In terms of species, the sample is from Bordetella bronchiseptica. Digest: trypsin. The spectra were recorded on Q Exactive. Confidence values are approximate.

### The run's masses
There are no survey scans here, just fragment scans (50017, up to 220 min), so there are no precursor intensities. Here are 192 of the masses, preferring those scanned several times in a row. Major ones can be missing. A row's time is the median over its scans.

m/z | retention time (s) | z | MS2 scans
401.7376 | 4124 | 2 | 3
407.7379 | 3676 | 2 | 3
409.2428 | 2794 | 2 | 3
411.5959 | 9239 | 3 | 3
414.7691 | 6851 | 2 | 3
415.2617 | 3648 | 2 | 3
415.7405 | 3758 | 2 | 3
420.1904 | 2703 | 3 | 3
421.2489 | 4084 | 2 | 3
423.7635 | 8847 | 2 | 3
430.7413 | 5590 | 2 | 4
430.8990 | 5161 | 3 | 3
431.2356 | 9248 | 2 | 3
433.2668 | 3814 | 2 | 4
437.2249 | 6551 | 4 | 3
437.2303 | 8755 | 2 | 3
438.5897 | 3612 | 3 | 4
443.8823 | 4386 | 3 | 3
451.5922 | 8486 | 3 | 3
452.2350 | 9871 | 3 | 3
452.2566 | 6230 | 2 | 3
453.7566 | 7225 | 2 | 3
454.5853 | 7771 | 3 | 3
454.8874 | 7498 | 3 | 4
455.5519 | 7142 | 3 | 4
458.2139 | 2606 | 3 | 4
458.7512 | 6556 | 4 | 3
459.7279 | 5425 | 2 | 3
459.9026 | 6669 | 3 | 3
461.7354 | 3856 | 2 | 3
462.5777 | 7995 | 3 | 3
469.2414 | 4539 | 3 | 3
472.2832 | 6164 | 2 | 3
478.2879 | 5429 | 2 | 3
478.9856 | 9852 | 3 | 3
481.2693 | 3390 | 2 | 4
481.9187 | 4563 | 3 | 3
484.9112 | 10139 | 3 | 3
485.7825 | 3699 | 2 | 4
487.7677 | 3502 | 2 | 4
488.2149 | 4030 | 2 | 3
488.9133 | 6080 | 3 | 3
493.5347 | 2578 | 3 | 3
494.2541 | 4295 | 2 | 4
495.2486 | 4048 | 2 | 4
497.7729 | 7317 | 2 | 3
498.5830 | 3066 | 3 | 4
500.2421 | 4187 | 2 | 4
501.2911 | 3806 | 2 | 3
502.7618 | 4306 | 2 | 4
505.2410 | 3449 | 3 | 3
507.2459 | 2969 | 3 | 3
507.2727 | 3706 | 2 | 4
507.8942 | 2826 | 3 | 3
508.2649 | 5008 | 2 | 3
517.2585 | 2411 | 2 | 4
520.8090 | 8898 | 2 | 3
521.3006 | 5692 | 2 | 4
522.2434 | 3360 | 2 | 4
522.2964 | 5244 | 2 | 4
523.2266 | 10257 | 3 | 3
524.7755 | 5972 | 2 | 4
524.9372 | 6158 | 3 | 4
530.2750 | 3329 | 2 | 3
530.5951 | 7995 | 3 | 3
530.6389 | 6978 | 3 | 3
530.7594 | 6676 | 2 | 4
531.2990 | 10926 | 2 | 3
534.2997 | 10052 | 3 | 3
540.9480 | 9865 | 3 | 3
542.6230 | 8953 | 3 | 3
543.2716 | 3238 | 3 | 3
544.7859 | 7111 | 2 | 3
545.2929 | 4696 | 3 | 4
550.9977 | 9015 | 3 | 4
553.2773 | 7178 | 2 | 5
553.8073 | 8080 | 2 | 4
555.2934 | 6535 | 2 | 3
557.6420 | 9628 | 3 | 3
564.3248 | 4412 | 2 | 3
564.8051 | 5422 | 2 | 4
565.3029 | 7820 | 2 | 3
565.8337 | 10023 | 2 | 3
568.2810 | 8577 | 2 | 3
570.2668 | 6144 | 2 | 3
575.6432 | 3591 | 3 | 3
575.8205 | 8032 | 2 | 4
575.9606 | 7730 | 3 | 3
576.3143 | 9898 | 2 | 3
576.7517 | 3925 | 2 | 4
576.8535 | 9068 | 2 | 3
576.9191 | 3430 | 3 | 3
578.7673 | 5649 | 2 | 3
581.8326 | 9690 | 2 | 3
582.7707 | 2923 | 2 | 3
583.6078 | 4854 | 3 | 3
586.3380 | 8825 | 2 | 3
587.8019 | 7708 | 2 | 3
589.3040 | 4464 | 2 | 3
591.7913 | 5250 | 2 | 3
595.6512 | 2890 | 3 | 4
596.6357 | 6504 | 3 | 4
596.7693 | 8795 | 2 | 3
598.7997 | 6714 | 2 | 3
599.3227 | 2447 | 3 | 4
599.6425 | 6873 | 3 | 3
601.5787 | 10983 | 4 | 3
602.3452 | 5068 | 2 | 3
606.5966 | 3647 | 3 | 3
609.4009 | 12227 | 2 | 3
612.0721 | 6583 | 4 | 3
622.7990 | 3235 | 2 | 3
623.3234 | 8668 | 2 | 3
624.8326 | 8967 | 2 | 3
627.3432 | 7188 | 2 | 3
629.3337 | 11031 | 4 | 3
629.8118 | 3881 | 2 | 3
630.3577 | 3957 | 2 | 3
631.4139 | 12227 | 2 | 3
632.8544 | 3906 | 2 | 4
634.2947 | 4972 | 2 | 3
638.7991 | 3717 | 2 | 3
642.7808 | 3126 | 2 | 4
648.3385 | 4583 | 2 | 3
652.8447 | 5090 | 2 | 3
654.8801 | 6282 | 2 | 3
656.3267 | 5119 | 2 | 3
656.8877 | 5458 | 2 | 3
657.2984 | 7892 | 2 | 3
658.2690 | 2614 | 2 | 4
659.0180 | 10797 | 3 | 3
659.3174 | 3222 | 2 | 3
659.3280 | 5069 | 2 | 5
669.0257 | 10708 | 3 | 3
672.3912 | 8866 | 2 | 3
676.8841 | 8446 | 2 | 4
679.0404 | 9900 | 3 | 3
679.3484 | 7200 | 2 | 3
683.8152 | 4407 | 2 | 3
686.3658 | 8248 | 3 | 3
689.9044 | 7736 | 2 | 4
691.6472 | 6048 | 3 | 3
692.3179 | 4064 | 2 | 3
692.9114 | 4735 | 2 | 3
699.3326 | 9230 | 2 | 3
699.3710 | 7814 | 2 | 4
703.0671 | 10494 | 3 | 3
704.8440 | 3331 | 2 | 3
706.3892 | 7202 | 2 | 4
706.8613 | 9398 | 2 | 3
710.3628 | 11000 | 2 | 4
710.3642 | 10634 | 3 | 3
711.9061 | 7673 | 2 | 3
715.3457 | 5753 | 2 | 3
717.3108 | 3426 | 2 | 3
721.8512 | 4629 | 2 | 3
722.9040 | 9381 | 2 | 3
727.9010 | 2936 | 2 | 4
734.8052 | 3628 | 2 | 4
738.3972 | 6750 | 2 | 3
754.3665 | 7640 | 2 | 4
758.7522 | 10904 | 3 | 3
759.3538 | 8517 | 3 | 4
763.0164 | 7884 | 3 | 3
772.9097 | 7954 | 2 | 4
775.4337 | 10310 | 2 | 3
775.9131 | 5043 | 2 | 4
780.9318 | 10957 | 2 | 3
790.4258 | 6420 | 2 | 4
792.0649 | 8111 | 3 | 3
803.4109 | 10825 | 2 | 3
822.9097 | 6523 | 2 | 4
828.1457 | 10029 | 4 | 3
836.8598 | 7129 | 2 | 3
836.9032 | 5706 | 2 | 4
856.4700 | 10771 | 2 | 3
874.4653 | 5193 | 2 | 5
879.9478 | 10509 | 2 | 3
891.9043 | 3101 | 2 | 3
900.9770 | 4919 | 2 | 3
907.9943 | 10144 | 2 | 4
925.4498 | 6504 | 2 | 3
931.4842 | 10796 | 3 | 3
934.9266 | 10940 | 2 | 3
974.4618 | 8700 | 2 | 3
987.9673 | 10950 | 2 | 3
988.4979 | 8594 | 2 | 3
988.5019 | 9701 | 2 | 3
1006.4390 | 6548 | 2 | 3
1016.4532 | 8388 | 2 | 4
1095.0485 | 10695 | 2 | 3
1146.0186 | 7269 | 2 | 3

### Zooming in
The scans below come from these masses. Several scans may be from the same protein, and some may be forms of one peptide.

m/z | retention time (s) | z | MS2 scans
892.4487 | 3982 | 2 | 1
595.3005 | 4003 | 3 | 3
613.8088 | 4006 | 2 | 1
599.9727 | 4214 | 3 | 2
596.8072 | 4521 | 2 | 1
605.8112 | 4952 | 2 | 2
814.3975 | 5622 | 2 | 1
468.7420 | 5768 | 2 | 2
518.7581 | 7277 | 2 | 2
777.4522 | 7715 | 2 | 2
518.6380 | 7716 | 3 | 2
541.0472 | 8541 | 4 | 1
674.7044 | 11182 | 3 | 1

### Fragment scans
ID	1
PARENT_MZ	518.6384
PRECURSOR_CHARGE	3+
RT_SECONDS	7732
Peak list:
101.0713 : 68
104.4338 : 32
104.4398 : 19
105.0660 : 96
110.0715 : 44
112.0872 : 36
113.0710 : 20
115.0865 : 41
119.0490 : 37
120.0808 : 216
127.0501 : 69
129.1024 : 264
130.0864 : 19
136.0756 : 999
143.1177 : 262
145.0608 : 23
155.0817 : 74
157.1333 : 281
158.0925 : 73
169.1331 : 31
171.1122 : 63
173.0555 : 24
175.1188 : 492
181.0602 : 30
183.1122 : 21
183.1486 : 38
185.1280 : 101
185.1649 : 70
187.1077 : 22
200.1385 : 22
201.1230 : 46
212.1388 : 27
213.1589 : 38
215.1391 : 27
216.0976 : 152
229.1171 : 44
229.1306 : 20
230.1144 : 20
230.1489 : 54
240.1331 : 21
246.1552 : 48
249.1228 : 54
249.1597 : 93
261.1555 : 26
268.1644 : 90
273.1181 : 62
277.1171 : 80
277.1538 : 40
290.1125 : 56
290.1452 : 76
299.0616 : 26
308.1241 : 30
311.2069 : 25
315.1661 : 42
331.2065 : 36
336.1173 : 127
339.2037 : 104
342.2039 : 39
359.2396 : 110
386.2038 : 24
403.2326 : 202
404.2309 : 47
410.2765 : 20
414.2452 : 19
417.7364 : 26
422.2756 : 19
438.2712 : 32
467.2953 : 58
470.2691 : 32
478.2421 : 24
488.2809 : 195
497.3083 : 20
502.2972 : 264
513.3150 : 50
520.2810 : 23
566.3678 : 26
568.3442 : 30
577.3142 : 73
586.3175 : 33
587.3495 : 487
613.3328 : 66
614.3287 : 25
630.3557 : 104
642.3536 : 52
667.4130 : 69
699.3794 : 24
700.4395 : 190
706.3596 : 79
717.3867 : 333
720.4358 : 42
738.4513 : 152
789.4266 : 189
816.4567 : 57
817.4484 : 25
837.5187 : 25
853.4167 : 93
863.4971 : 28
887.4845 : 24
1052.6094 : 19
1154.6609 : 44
Possible peptides: {"GLTKPGLAVSQVIDR": "secure"}
Ions assigned: 101.0713 = imm. Q, 112.0872 = imm. R-NH3, 143.1177 = a2, 158.0925 = y1-NH3, 171.1122 = b2, 175.1188 = y1, 249.1597 = b5^2+, 268.1644 = internal PGL, 273.1181 = y2-NH3, 290.1452 = y2, 315.1661 = internal VSQ, 339.2037 = internal PGLA, 386.2038 = y3-NH3, 403.2326 = y3, 438.2712 = internal PGLAV, 497.3083 = b5, 502.2972 = y4, 613.3328 = y5-NH3, 630.3557 = y5, 667.4130 = b7, 699.3794 = y6-H2O, 717.3867 = y6, 720.4358 = b8-H2O, 738.4513 = b8, 816.4567 = y7, 837.5187 = b9, 1052.6094 = b11, 1154.6609 = y11
Probable second peptide in the scan: AIFEVM[Oxidation]GVR (2+), giving 185.1280 = b2, 331.2065 = y3, 478.2421 = y4, 577.3142 = y5, 706.3596 = y6

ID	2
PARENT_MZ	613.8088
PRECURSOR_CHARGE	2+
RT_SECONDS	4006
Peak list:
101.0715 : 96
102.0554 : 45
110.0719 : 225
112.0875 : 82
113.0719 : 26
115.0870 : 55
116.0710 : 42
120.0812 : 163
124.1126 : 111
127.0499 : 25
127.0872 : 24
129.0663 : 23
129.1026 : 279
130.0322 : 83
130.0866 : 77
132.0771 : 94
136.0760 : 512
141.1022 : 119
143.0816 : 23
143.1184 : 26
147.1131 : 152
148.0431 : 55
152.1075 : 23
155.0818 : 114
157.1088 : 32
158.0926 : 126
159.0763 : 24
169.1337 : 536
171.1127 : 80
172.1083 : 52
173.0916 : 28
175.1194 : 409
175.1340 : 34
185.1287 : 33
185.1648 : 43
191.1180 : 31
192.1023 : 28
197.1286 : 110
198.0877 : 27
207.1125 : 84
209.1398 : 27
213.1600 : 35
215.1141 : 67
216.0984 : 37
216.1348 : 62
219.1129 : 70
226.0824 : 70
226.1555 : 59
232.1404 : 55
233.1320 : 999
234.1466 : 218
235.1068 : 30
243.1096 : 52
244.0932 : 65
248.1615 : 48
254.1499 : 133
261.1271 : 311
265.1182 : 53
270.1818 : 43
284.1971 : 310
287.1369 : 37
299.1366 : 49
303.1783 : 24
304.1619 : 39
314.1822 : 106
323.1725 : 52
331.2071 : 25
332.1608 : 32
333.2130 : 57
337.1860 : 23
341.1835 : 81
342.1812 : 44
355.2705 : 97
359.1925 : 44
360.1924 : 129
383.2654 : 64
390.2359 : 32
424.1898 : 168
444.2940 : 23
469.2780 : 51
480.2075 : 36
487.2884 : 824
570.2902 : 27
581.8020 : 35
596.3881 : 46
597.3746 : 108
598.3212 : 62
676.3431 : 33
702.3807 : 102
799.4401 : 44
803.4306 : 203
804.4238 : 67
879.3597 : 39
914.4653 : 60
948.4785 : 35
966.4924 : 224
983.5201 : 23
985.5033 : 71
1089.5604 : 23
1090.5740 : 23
Possible peptides: {"M[Oxidation]LYTSQPGVSK": "secure"}
Ions assigned: 101.0715 = imm. Q, 127.0872 = internal PG-CO, 129.1026 = y1-H2O, 130.0866 = y1-NH3, 136.0760 = imm. Y, 147.1131 = y1, 155.0818 = internal PG, 197.1286 = b2-CH4SO, 198.0877 = internal SQ-H2O, 216.0984 = internal SQ, 216.1348 = y2-H2O, 233.1320 = a2, 234.1466 = y2, 254.1499 = internal PGV, 261.1271 = b2, 265.1182 = internal YT, 333.2130 = y3, 341.1835 = internal PGVS, 360.1924 = b3-CH4SO, 390.2359 = y4, 424.1898 = b3, 469.2780 = y5-H2O, 480.2075 = internal YTSQ, 487.2884 = y5, 598.3212 = y6-NH3, 702.3807 = y7, 803.4306 = y8, 948.4785 = y9-H2O, 966.4924 = y9

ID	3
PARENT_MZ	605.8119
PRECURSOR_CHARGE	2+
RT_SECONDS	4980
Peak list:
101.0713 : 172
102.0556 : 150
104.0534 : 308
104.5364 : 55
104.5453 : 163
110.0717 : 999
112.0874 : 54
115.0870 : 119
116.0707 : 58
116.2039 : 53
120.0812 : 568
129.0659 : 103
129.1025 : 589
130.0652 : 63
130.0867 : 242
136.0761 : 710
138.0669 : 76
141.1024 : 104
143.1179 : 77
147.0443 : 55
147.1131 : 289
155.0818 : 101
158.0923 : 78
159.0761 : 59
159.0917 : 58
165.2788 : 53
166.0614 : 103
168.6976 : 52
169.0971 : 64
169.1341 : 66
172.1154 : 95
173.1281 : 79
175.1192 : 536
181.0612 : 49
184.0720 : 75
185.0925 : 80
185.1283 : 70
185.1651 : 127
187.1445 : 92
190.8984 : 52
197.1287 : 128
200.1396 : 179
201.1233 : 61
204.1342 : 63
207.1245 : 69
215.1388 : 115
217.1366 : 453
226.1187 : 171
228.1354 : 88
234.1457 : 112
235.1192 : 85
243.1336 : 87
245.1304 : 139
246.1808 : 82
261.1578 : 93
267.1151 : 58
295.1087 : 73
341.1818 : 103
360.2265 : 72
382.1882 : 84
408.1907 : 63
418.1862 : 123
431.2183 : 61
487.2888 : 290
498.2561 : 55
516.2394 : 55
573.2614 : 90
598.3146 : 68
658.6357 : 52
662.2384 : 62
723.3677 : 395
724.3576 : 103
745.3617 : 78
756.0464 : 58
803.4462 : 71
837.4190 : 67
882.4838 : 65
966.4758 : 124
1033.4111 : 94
Compared with scan 2, the neutral mass is about 15.99 Da lighter. Shared peaks include scan 2's y1, y2, y5 and y9. Moved by the same mass: scan 2's b2 to 245.1304, b3 to 408.1907.
Possible peptides: {"MLYTSQPGVSK": "secure"}
Ions assigned: 101.0713 = imm. Q, 104.0534 = imm. M, 129.1025 = y1-H2O, 130.0867 = y1-NH3, 136.0761 = imm. Y, 147.1131 = y1, 217.1366 = a2, 234.1457 = y2, 245.1304 = b2, 341.1818 = internal PGVS, 408.1907 = b3, 487.2888 = y5, 598.3146 = y6-NH3, 966.4758 = y9

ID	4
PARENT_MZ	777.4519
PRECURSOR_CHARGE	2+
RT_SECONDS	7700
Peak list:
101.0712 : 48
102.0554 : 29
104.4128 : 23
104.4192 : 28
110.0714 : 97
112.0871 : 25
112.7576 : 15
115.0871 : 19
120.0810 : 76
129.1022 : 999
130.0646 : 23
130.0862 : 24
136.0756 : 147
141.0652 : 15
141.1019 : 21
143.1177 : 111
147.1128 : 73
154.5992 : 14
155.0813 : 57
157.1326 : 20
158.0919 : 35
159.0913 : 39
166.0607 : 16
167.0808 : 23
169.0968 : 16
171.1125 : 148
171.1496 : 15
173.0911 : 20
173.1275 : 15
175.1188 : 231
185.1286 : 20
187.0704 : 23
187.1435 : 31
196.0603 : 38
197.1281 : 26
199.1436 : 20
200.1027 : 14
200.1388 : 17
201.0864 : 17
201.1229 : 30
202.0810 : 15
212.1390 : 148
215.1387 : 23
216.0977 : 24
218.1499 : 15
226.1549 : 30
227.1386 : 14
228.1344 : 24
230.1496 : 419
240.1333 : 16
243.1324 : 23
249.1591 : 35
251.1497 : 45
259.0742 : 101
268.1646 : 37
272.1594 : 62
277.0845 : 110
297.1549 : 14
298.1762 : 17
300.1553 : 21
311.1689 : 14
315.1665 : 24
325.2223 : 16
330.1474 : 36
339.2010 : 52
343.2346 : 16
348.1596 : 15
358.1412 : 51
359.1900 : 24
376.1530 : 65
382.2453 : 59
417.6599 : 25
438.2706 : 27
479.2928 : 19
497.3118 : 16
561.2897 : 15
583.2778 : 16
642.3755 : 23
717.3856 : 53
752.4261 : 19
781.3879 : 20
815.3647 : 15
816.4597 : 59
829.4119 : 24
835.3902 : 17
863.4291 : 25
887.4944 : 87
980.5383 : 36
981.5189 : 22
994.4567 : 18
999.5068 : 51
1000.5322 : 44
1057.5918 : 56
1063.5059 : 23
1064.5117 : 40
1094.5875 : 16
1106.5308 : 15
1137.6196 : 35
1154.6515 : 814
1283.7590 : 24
Same neutral mass as scan 1, in a different charge state. The peaks in common include that scan's b2, b5, y1, y6, y7 and y11.
Possible peptides: {"GLTKPGLAVSQVIDR": "secure"}
Ions assigned: 101.0712 = imm. Q, 112.0871 = imm. R-NH3, 143.1177 = a2, 158.0919 = y1-NH3, 171.1125 = b2, 175.1188 = y1, 268.1646 = internal PGL, 272.1594 = b3, 297.1549 = internal VSQ-H2O, 315.1665 = internal VSQ, 325.2223 = internal LTK-H2O, 339.2010 = internal PGLA, 343.2346 = internal LTK, 382.2453 = b4-H2O, 438.2706 = internal PGLAV, 479.2928 = b5-H2O, 497.3118 = b5, 717.3856 = y6, 816.4597 = y7, 887.4944 = y8, 1057.5918 = y10, 1137.6196 = y11-NH3, 1154.6515 = y11

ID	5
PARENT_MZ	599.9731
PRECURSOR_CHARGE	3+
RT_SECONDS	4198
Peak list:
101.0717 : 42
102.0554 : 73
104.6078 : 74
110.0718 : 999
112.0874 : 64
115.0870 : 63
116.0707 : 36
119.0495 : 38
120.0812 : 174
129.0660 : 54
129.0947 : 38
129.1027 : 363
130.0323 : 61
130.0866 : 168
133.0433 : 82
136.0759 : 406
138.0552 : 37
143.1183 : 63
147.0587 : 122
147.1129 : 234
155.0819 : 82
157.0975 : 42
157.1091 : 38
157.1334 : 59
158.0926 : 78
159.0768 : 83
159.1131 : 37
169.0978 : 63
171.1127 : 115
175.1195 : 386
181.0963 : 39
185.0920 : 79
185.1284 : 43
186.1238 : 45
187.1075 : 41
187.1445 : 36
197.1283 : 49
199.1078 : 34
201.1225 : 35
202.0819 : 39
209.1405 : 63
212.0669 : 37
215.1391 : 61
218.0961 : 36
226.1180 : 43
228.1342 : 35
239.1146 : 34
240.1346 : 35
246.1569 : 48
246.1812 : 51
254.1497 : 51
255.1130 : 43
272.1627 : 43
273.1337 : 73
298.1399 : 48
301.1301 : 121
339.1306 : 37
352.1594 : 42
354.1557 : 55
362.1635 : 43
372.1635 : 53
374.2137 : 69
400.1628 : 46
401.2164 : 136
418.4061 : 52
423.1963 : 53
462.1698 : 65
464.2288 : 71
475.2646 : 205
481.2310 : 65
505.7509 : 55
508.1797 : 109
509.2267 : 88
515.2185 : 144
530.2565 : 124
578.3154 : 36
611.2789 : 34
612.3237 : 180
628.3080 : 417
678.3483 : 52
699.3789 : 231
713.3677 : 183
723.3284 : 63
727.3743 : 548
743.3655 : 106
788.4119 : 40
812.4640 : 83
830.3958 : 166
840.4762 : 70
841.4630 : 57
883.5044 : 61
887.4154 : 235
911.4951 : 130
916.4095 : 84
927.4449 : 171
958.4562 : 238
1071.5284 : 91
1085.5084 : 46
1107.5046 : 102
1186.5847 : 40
Possible peptides: {"RDEGGLVIAC[Propionamide]THTQAR": "probable"}
Ions assigned: 101.0717 = imm. Q, 102.0554 = imm. E, 110.0718 = imm. H, 112.0874 = imm. R-NH3, 143.1183 = internal GL-CO, 157.1091 = y1-H2O, 157.1334 = internal IA-CO, 158.0926 = y1-NH3, 171.1127 = internal GL, 175.1195 = y1, 185.1284 = internal IA, 228.1342 = internal GGL, 239.1146 = internal TH, 246.1569 = y2, 255.1130 = b2-NH3, 374.2137 = y3, 475.2646 = y4, 515.2185 = b5, 611.2789 = b6-NH3, 612.3237 = y5, 628.3080 = b6, 699.3789 = y13^2+, 713.3677 = y6, 727.3743 = b7, 883.5044 = a9, 887.4154 = y7, 911.4951 = b9, 958.4562 = y8, 1071.5284 = y9, 1186.5847 = b11

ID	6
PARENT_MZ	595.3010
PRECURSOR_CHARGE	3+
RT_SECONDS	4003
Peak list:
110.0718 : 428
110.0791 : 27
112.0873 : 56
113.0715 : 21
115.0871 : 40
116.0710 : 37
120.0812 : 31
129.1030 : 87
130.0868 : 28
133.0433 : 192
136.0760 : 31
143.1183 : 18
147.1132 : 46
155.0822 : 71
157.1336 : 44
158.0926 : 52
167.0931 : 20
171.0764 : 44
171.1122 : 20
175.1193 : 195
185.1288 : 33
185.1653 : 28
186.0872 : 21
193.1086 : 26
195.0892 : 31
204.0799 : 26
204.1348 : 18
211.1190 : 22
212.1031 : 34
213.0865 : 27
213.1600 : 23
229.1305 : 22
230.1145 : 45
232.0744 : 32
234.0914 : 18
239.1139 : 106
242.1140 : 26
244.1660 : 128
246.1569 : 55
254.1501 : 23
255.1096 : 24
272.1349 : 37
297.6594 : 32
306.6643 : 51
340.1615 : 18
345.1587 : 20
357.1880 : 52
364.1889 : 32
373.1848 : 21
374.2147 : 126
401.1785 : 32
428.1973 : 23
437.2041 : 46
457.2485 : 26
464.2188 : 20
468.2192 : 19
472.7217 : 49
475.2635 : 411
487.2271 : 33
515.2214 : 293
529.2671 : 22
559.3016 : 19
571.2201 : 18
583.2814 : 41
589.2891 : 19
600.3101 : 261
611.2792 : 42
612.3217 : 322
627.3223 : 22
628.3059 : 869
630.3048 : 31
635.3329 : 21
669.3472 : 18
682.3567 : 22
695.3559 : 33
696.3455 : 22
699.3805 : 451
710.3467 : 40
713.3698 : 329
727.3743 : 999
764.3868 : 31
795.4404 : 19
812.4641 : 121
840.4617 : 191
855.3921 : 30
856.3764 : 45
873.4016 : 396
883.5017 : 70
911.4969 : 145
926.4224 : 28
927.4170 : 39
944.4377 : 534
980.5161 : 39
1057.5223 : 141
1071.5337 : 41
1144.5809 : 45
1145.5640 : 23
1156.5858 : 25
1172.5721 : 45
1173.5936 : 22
Relative to scan 5, this peptide measures about 14.02 Da lighter. Shared peaks include that scan's b7, b9, y1, y2, y3, y4, y5 and y6. Shifted by that mass: that scan's b11 to 1172.5721, y7 to 873.4016, y8 to 944.4377, y9 to 1057.5223.
Possible peptides: {"RDEGGLVIAC[Carbamidomethyl]THTQAR": "secure"}
Ions assigned: 110.0718 = imm. H, 112.0873 = imm. R-NH3, 133.0433 = imm. C(cam), 143.1183 = internal GL-CO, 157.1336 = internal IA-CO, 158.0926 = y1-NH3, 171.1122 = internal GL, 175.1193 = y1, 185.1288 = internal IA, 185.1653 = internal LV-CO, 204.0799 = internal AC[Carbamidomethyl]-CO, 211.1190 = internal TH-CO, 212.1031 = internal TQ-H2O, 213.1600 = internal LV, 229.1305 = y2-NH3, 230.1145 = internal TQ, 232.0744 = internal AC[Carbamidomethyl], 239.1139 = internal TH, 246.1569 = y2, 255.1096 = b2-NH3, 272.1349 = b2, 297.6594 = y5-H2O^2+, 306.6643 = y5^2+, 340.1615 = internal THT, 345.1587 = internal IAC[Carbamidomethyl], 357.1880 = y6^2+, 364.1889 = b7^2+, 373.1848 = a3, 374.2147 = y3, 401.1785 = b3, 428.1973 = y7-H2O^2+, 437.2041 = y7^2+, 457.2485 = y4-H2O, 468.2192 = internal THTQ, 472.7217 = y8^2+, 475.2635 = y4, 487.2271 = a5, 515.2214 = b5, 529.2671 = y9^2+, 600.3101 = a6, 611.2792 = b6-NH3, 612.3217 = y5, 628.3059 = b6, 695.3559 = y6-H2O, 696.3455 = y6-NH3, 699.3805 = a7, 710.3467 = b7-NH3, 713.3698 = y6, 727.3743 = b7, 812.4641 = a8, 840.4617 = b8, 855.3921 = y7-H2O, 856.3764 = y7-NH3, 873.4016 = y7, 883.5017 = a9, 911.4969 = b9, 926.4224 = y8-H2O, 927.4170 = y8-NH3, 944.4377 = y8, 1057.5223 = y9, 1071.5337 = b10, 1144.5809 = a11, 1156.5858 = y10, 1172.5721 = b11

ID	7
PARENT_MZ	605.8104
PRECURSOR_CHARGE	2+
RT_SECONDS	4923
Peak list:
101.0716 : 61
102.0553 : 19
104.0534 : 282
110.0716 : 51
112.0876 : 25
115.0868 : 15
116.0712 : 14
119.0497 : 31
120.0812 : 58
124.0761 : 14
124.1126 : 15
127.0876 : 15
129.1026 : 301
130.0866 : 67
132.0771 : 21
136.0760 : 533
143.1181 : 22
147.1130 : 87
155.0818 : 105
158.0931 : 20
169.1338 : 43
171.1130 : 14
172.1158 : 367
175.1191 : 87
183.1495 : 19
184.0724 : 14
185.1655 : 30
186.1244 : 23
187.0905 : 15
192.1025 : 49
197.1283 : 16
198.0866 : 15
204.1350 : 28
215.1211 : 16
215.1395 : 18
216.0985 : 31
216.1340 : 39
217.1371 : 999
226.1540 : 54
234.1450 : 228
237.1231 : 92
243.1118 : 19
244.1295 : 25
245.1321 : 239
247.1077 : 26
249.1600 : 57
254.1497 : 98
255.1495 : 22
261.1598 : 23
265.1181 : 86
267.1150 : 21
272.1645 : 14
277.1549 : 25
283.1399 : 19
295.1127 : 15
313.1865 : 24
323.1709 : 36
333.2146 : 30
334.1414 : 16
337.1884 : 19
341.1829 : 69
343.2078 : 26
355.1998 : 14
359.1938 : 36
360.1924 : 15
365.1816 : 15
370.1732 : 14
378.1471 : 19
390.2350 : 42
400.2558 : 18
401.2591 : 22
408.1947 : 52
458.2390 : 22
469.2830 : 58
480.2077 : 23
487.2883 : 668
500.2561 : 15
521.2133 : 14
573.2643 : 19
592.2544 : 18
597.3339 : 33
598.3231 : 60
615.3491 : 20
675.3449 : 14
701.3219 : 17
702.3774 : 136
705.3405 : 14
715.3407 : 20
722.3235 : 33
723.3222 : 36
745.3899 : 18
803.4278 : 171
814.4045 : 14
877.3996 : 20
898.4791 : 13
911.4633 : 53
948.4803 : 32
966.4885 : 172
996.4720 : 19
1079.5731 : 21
Same precursor as scan 3. Shared peaks include that scan's b2, b3, y1, y2, y5 and y9.
Possible peptides: {"MLYTSQPGVSK": "secure"}
Ions assigned: 101.0716 = imm. Q, 104.0534 = imm. M, 127.0876 = internal PG-CO, 129.1026 = y1-H2O, 130.0866 = y1-NH3, 136.0760 = imm. Y, 147.1130 = y1, 155.0818 = internal PG, 198.0866 = internal SQ-H2O, 216.0985 = internal SQ, 216.1340 = y2-H2O, 217.1371 = a2, 234.1450 = y2, 237.1231 = internal YT-CO, 244.1295 = internal GVS, 245.1321 = b2, 247.1077 = internal YT-H2O, 249.1600 = internal LY-CO, 254.1497 = internal PGV, 265.1181 = internal YT, 277.1549 = internal LY, 283.1399 = internal QPG, 333.2146 = y3, 341.1829 = internal PGVS, 370.1732 = internal SQPG, 390.2350 = y4, 408.1947 = b3, 480.2077 = internal YTSQ, 487.2883 = y5, 597.3339 = y6-H2O, 598.3231 = y6-NH3, 615.3491 = y6, 702.3774 = y7, 803.4278 = y8, 948.4803 = y9-H2O, 966.4885 = y9, 1079.5731 = y10

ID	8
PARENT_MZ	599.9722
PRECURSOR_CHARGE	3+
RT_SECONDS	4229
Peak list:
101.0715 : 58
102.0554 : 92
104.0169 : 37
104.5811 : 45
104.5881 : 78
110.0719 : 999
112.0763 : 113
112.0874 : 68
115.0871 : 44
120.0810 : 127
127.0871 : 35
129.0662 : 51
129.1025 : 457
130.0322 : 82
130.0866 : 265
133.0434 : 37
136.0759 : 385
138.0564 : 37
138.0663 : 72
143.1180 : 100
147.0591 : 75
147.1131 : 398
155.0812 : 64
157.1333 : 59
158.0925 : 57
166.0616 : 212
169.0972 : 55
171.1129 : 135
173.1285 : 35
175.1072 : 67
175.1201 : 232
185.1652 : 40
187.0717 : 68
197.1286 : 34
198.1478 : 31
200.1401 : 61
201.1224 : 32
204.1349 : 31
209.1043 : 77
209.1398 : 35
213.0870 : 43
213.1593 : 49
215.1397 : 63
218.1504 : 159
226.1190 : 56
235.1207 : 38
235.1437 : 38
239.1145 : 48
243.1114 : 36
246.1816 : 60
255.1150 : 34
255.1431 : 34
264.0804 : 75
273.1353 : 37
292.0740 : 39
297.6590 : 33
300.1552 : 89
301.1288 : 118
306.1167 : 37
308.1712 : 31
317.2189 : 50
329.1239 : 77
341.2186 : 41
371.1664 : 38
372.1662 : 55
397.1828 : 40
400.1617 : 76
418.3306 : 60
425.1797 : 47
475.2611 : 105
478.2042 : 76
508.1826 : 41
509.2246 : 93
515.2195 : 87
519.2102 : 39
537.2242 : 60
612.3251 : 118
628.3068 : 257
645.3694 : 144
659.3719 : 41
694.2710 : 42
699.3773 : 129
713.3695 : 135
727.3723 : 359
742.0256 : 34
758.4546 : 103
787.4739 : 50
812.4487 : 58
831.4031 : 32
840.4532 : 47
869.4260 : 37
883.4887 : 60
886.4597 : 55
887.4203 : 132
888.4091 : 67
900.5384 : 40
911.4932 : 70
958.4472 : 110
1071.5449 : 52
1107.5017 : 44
The same precursor as scan 5. The peaks in common include that scan's y1, y4, y5, y6, y7, y8, y9 and y13^2+.
Possible peptides: {"RDEGGLVIAC[Propionamide]THTQAR": "probable"}
Ions assigned: 101.0715 = imm. Q, 102.0554 = imm. E, 110.0719 = imm. H, 112.0874 = imm. R-NH3, 158.0925 = y1-NH3, 175.1201 = y1, 297.6590 = y5-H2O^2+, 475.2611 = y4, 515.2195 = b5, 612.3251 = y5, 628.3068 = b6, 699.3773 = y13^2+, 713.3695 = y6, 727.3723 = b7, 840.4532 = b8, 887.4203 = y7, 911.4932 = b9, 958.4472 = y8, 1071.5449 = y9

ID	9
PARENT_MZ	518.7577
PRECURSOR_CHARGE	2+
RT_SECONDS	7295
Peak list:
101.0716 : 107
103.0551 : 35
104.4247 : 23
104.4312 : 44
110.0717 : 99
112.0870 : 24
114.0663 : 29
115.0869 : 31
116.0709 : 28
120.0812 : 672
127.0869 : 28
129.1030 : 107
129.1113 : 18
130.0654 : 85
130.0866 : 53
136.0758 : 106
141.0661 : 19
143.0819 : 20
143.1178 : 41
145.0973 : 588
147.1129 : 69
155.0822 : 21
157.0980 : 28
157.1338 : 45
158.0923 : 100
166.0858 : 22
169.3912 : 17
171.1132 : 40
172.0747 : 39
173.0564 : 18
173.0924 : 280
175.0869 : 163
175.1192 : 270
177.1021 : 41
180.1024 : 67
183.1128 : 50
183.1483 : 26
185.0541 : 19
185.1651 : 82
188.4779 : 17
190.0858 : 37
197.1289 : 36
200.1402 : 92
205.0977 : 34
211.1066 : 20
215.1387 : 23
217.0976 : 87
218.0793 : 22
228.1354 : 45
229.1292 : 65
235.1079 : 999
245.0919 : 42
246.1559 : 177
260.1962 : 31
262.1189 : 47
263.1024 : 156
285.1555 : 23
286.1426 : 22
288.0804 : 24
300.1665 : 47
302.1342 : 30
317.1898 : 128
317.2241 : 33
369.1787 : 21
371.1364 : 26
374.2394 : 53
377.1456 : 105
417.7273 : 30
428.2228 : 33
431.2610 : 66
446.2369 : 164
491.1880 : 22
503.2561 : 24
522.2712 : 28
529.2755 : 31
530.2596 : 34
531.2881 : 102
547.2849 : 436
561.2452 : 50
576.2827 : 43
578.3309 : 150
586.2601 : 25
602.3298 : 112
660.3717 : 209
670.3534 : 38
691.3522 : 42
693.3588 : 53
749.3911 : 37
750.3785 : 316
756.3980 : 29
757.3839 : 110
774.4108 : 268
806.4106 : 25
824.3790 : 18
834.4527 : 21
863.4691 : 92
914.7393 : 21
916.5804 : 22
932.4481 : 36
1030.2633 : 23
Possible peptides: {"DFNLTEAAR": "secure"}
Ions assigned: 112.0870 = imm. R-NH3, 115.0869 = internal AA-CO, 120.0812 = imm. F, 143.0819 = internal AA, 158.0923 = y1-NH3, 175.1192 = y1, 197.1289 = internal LT-H2O, 200.1402 = internal NL-CO, 215.1387 = internal LT, 228.1354 = internal NL, 229.1292 = y2-NH3, 235.1079 = a2, 245.0919 = b2-H2O, 246.1559 = y2, 262.1189 = internal FN, 263.1024 = b2, 300.1665 = y3-NH3, 302.1342 = internal TEA, 317.1898 = y3, 377.1456 = b3, 428.2228 = y4-H2O, 446.2369 = y4, 529.2755 = y5-H2O, 530.2596 = y5-NH3, 547.2849 = y5, 660.3717 = y6, 756.3980 = y7-H2O, 757.3839 = y7-NH3, 774.4108 = y7
Probable second peptide in the scan: TAIGDFGGGLK (2+), giving 147.1129 = y1, 173.0924 = b2, 260.1962 = y2, 374.2394 = y4, 431.2610 = y5, 578.3309 = y6, 693.3588 = y7, 750.3785 = y8

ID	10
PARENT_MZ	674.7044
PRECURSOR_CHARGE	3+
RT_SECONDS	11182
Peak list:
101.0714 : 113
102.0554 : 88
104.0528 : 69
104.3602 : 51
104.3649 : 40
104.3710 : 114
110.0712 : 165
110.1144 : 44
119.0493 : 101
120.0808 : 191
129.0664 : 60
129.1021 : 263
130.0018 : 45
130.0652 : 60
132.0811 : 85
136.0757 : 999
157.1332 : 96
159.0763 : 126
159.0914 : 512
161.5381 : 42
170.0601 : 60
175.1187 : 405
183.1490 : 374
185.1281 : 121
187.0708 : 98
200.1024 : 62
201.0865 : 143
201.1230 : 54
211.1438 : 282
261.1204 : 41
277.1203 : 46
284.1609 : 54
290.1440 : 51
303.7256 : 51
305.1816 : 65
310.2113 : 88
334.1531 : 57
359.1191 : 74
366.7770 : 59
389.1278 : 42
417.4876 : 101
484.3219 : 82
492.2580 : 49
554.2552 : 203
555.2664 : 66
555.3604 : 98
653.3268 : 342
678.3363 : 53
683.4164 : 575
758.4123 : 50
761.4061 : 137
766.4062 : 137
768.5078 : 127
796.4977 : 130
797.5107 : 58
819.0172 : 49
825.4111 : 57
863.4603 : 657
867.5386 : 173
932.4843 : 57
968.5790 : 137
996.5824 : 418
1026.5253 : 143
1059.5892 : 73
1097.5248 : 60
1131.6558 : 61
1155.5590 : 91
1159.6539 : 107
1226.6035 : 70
Possible peptides: {"RLTLAQLAEYPIVTYDR": "secure"}
Ions assigned: 101.0714 = imm. Q, 102.0554 = imm. E, 136.0757 = imm. Y, 157.1332 = internal LA-CO, 175.1187 = y1, 183.1490 = internal PI-CO, 185.1281 = internal LA, 200.1024 = internal AQ, 201.0865 = internal AE, 201.1230 = internal VT, 211.1438 = internal PI, 261.1204 = internal YP, 290.1440 = y2, 310.2113 = internal PIV, 484.3219 = b4, 554.2552 = y4, 555.3604 = b5, 653.3268 = y5, 683.4164 = b6, 766.4062 = y6, 768.5078 = a7, 796.4977 = b7, 863.4603 = y7, 867.5386 = b8, 996.5824 = b9, 1026.5253 = y8, 1131.6558 = a10, 1155.5590 = y9, 1159.6539 = b10, 1226.6035 = y10

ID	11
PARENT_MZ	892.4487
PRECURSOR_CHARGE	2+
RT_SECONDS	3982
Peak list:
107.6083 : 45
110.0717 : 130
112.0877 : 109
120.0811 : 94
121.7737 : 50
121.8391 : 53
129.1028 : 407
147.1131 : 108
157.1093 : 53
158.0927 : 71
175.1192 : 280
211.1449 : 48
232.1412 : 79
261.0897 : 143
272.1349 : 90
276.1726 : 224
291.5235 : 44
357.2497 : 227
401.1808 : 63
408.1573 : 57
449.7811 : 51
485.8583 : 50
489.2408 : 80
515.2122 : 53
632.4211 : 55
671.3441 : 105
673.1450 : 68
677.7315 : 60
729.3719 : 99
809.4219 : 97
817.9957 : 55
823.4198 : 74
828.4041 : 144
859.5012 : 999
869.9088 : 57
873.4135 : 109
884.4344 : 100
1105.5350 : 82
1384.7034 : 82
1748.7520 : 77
The same neutral mass as scan 6, in a different charge state and at about the same time. Recurring here: that scan's b2, b3, b5, y1 and y7.
Possible peptides: {"RDEGGLVIAC[Carbamidomethyl]THTQAR": "probable"}
Ions assigned: 110.0717 = imm. H, 112.0877 = imm. R-NH3, 157.1093 = y1-H2O, 158.0927 = y1-NH3, 175.1192 = y1, 272.1349 = b2, 401.1808 = b3, 515.2122 = b5, 823.4198 = b8-NH3, 873.4135 = y7

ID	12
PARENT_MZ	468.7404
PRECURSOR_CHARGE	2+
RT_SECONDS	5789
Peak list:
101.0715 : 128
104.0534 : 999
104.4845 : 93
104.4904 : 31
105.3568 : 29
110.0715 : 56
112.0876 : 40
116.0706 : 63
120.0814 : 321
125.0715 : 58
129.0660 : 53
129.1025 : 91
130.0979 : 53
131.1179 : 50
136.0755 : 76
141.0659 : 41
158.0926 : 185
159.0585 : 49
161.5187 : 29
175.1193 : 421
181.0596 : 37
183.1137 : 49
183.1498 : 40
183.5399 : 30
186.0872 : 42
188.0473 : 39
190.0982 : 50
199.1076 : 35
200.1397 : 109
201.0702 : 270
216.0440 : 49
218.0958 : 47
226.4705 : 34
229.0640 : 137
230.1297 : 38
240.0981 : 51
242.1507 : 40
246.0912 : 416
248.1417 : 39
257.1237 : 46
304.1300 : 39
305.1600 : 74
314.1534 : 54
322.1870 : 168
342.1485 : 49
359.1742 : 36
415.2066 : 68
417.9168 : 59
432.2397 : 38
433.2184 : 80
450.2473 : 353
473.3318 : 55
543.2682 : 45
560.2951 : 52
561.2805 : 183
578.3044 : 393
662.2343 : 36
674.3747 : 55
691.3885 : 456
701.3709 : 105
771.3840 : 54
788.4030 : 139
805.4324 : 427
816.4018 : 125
Possible peptides: {"MNLQQFR": "secure"}
Ions assigned: 101.0715 = imm. Q, 104.0534 = imm. M, 112.0876 = imm. R-NH3, 120.0814 = imm. F, 158.0926 = y1-NH3, 175.1193 = y1, 218.0958 = a2, 229.0640 = b2-NH3, 242.1507 = internal LQ, 246.0912 = b2, 257.1237 = internal QQ, 305.1600 = y2-NH3, 322.1870 = y2, 342.1485 = b3-NH3, 359.1742 = b3, 433.2184 = y3-NH3, 450.2473 = y3, 560.2951 = y4-H2O, 561.2805 = y4-NH3, 578.3044 = y4, 691.3885 = y5, 788.4030 = y6-NH3, 805.4324 = y6

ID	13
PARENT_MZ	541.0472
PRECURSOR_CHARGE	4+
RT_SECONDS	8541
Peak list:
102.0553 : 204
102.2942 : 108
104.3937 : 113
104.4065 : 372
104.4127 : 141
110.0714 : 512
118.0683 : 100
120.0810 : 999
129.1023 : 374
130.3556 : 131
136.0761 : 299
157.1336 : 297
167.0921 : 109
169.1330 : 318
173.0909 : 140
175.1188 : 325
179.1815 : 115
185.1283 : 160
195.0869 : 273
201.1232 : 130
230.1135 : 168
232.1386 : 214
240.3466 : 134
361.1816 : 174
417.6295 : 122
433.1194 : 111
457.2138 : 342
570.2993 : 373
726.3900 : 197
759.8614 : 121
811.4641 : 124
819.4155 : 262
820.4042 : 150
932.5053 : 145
Possible peptides: {"RDANLVGLPVGHLFGTHTTR": "probable"}
Ions assigned: 110.0714 = imm. H, 120.0810 = imm. F, 167.0921 = internal GH-CO, 175.1188 = y1, 195.0869 = internal GH, 457.2138 = b4, 570.2993 = b5, 726.3900 = b7, 819.4155 = y7, 932.5053 = y8

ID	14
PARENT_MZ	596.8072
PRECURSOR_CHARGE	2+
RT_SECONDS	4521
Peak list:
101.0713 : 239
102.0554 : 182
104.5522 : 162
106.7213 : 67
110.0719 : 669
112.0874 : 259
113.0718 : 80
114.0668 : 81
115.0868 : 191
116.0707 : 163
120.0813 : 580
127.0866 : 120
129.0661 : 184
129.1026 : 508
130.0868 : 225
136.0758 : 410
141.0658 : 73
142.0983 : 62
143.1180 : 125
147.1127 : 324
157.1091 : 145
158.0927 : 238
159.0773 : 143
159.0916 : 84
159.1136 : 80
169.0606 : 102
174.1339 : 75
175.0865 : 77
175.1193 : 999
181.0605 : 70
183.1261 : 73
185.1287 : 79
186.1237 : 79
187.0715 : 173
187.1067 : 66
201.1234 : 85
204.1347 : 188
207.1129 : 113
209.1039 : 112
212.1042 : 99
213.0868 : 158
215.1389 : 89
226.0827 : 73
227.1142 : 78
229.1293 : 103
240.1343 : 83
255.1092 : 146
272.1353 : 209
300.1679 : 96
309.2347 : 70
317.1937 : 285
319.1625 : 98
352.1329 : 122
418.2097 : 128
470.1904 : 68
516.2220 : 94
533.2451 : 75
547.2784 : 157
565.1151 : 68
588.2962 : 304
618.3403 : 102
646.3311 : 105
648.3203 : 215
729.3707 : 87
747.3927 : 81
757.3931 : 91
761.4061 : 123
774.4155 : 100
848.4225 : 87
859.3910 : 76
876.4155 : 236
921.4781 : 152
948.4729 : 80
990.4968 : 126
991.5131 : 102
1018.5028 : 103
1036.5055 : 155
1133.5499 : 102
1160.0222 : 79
Against scan 9, this peptide measures about 156.10 Da heavier. Shared peaks include that scan's y1, y3, y5 and y7. Moved by the same mass: scan 9's b3 to 533.2451 (b4 here).
Possible peptides: {"RDFNLTEAAR": "secure"}
Ions assigned: 102.0554 = imm. E, 112.0874 = imm. R-NH3, 120.0813 = imm. F, 157.1091 = y1-H2O, 158.0927 = y1-NH3, 175.1193 = y1, 229.1293 = y2-NH3, 255.1092 = b2-NH3, 272.1353 = b2, 300.1679 = y3-NH3, 317.1937 = y3, 516.2220 = b4-NH3, 533.2451 = b4, 547.2784 = y5, 588.2962 = precursor-NH3^2+, 618.3403 = a5, 646.3311 = b5, 729.3707 = b6-H2O, 757.3931 = y7-NH3, 774.4155 = y7, 848.4225 = a7, 859.3910 = b7-NH3, 876.4155 = b7, 921.4781 = y8, 990.4968 = a9, 1018.5028 = b9, 1036.5055 = y9

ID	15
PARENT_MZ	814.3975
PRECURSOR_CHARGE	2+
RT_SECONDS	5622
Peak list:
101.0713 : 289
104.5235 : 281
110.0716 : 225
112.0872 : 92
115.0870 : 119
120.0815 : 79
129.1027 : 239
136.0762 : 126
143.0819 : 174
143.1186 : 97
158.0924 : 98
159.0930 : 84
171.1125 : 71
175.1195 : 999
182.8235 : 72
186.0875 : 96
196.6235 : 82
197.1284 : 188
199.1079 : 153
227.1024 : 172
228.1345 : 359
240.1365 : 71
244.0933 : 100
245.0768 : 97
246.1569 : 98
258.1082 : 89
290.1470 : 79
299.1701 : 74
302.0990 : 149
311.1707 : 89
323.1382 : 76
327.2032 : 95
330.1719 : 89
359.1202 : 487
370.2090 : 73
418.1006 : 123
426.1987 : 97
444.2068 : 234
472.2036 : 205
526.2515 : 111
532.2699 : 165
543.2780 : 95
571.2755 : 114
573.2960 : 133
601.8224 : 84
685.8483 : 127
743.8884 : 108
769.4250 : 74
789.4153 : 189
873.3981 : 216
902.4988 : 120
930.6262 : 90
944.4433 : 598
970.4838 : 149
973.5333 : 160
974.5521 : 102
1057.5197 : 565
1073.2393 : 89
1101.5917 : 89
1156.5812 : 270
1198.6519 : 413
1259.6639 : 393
Against scan 6, this peptide measures about 156.10 Da lighter. Shared peaks include scan 6's y1, y2, y7, y8, y9 and y10. Shifted by that mass: scan 6's b3 to 245.0768 (b2 here), b5 to 359.1202 (b4 here), b6 to 472.2036 (b5 here), b7 to 571.2755 (b6 here).
Possible peptides: {"DEGGLVIAC[Carbamidomethyl]THTQAR": "secure"}
Ions assigned: 101.0713 = imm. Q, 110.0716 = imm. H, 112.0872 = imm. R-NH3, 158.0924 = y1-NH3, 175.1195 = y1, 228.1345 = internal GGL, 244.0933 = internal EGG, 245.0768 = b2, 246.1569 = y2, 302.0990 = b3, 327.2032 = internal GGLV, 359.1202 = b4, 444.2068 = a5, 472.2036 = b5, 543.2780 = a6, 571.2755 = b6, 873.3981 = y7, 944.4433 = y8, 1057.5197 = y9, 1156.5812 = y10
Probable second peptide in the scan: AAVQGTQAIKEEIDR (2+), giving 143.0819 = b2, 290.1470 = y2, 370.2090 = b4, 532.2699 = y4, 789.4153 = y6, 902.4988 = y7, 973.5333 = y8, 1101.5917 = y9, 1259.6639 = y11

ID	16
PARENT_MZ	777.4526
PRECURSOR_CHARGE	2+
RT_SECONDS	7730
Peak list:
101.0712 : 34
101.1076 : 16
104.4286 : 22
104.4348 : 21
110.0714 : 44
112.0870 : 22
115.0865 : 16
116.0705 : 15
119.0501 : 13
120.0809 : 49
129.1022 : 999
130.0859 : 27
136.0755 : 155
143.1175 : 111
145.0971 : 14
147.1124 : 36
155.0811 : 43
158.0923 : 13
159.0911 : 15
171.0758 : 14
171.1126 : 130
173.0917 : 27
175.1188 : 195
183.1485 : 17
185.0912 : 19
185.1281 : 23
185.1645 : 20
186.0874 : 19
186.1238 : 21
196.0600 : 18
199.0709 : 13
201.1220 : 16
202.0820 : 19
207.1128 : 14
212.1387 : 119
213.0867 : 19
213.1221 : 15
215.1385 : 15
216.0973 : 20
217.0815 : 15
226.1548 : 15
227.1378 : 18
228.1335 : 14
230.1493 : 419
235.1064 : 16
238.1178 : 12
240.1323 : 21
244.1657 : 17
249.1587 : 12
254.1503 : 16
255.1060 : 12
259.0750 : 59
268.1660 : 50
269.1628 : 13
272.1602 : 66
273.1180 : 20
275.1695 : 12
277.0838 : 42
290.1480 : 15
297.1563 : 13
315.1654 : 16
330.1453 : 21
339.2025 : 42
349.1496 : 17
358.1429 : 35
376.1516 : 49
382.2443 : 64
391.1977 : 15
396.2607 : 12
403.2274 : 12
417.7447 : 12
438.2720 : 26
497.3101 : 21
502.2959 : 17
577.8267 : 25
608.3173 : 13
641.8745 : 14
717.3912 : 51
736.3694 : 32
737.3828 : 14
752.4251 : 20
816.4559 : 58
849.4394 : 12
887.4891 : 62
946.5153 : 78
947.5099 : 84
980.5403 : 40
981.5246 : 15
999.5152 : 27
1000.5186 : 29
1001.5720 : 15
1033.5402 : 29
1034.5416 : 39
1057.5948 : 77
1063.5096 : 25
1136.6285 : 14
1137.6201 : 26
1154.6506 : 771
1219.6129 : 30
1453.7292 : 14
Same precursor as scan 4. Shared peaks include scan 4's b3, b5, y1, y6, y7, y8, y10 and y11.
Possible peptides: {"GLTKPGLAVSQVIDR": "secure"}
Ions assigned: 101.0712 = imm. Q, 101.1076 = imm. K, 112.0870 = imm. R-NH3, 143.1175 = a2, 158.0923 = y1-NH3, 171.1126 = b2, 175.1188 = y1, 244.1657 = a3, 254.1503 = b3-H2O, 268.1660 = internal PGL, 272.1602 = b3, 273.1180 = y2-NH3, 290.1480 = y2, 297.1563 = internal VSQ-H2O, 315.1654 = internal VSQ, 339.2025 = internal PGLA, 382.2443 = b4-H2O, 396.2607 = internal KPGL, 403.2274 = y3, 438.2720 = internal PGLAV, 497.3101 = b5, 502.2959 = y4, 577.8267 = y11^2+, 641.8745 = y12^2+, 717.3912 = y6, 816.4559 = y7, 887.4891 = y8, 1057.5948 = y10, 1136.6285 = y11-H2O, 1137.6201 = y11-NH3, 1154.6506 = y11
Probable second peptide in the scan: VAYGQSPLGAYAQAR (2+), giving 391.1977 = b4, 608.3173 = y5, 736.3694 = y7, 946.5153 = y9, 1033.5402 = y10

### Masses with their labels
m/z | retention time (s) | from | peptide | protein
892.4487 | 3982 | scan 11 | RDEGGLVIAC[Carbamidomethyl]THTQAR | LysR substrate-binding domain protein (A0ABR4RK61)
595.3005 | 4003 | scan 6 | RDEGGLVIAC[Carbamidomethyl]THTQAR | LysR substrate-binding domain protein (A0ABR4RK61)
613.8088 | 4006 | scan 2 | M[Oxidation]LYTSQPGVSK | LysR substrate-binding domain protein (A0ABR4RK61)
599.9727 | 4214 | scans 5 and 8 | RDEGGLVIAC[Propionamide]THTQAR | LysR substrate-binding domain protein (A0ABR4RK61)
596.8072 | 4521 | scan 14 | RDFNLTEAAR | LysR substrate-binding domain protein (A0ABR4RK61)
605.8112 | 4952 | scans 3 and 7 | MLYTSQPGVSK | LysR substrate-binding domain protein (A0ABR4RK61)
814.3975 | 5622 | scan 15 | DEGGLVIAC[Carbamidomethyl]THTQAR | LysR substrate-binding domain protein (A0ABR4RK61)
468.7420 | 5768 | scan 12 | MNLQQFR | LysR substrate-binding domain protein (A0ABR4RK61)
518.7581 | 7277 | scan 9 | DFNLTEAAR | LysR substrate-binding domain protein (A0ABR4RK61)
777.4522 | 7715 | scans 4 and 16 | GLTKPGLAVSQVIDR | LysR substrate-binding domain protein (A0ABR4RK61)
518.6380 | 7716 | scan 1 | GLTKPGLAVSQVIDR | LysR substrate-binding domain protein (A0ABR4RK61)
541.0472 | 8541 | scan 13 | RDANLVGLPVGHLFGTHTTR | LysR substrate-binding domain protein (A0ABR4RK61)
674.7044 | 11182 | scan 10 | RLTLAQLAEYPIVTYDR | LysR substrate-binding domain protein (A0ABR4RK61)

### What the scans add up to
- Scans 1, 2, 3, 4, 5, 6, 7, 8, 9, 10, 11, 12, 13, 14, 15 and 16: 9 peptides of LysR substrate-binding domain protein (L490_3507, A0ABR4RK61). These scans cover residues 1-7, 15-35, 58-72, 90-105, 188-204 and 257-276 of its 314 residues.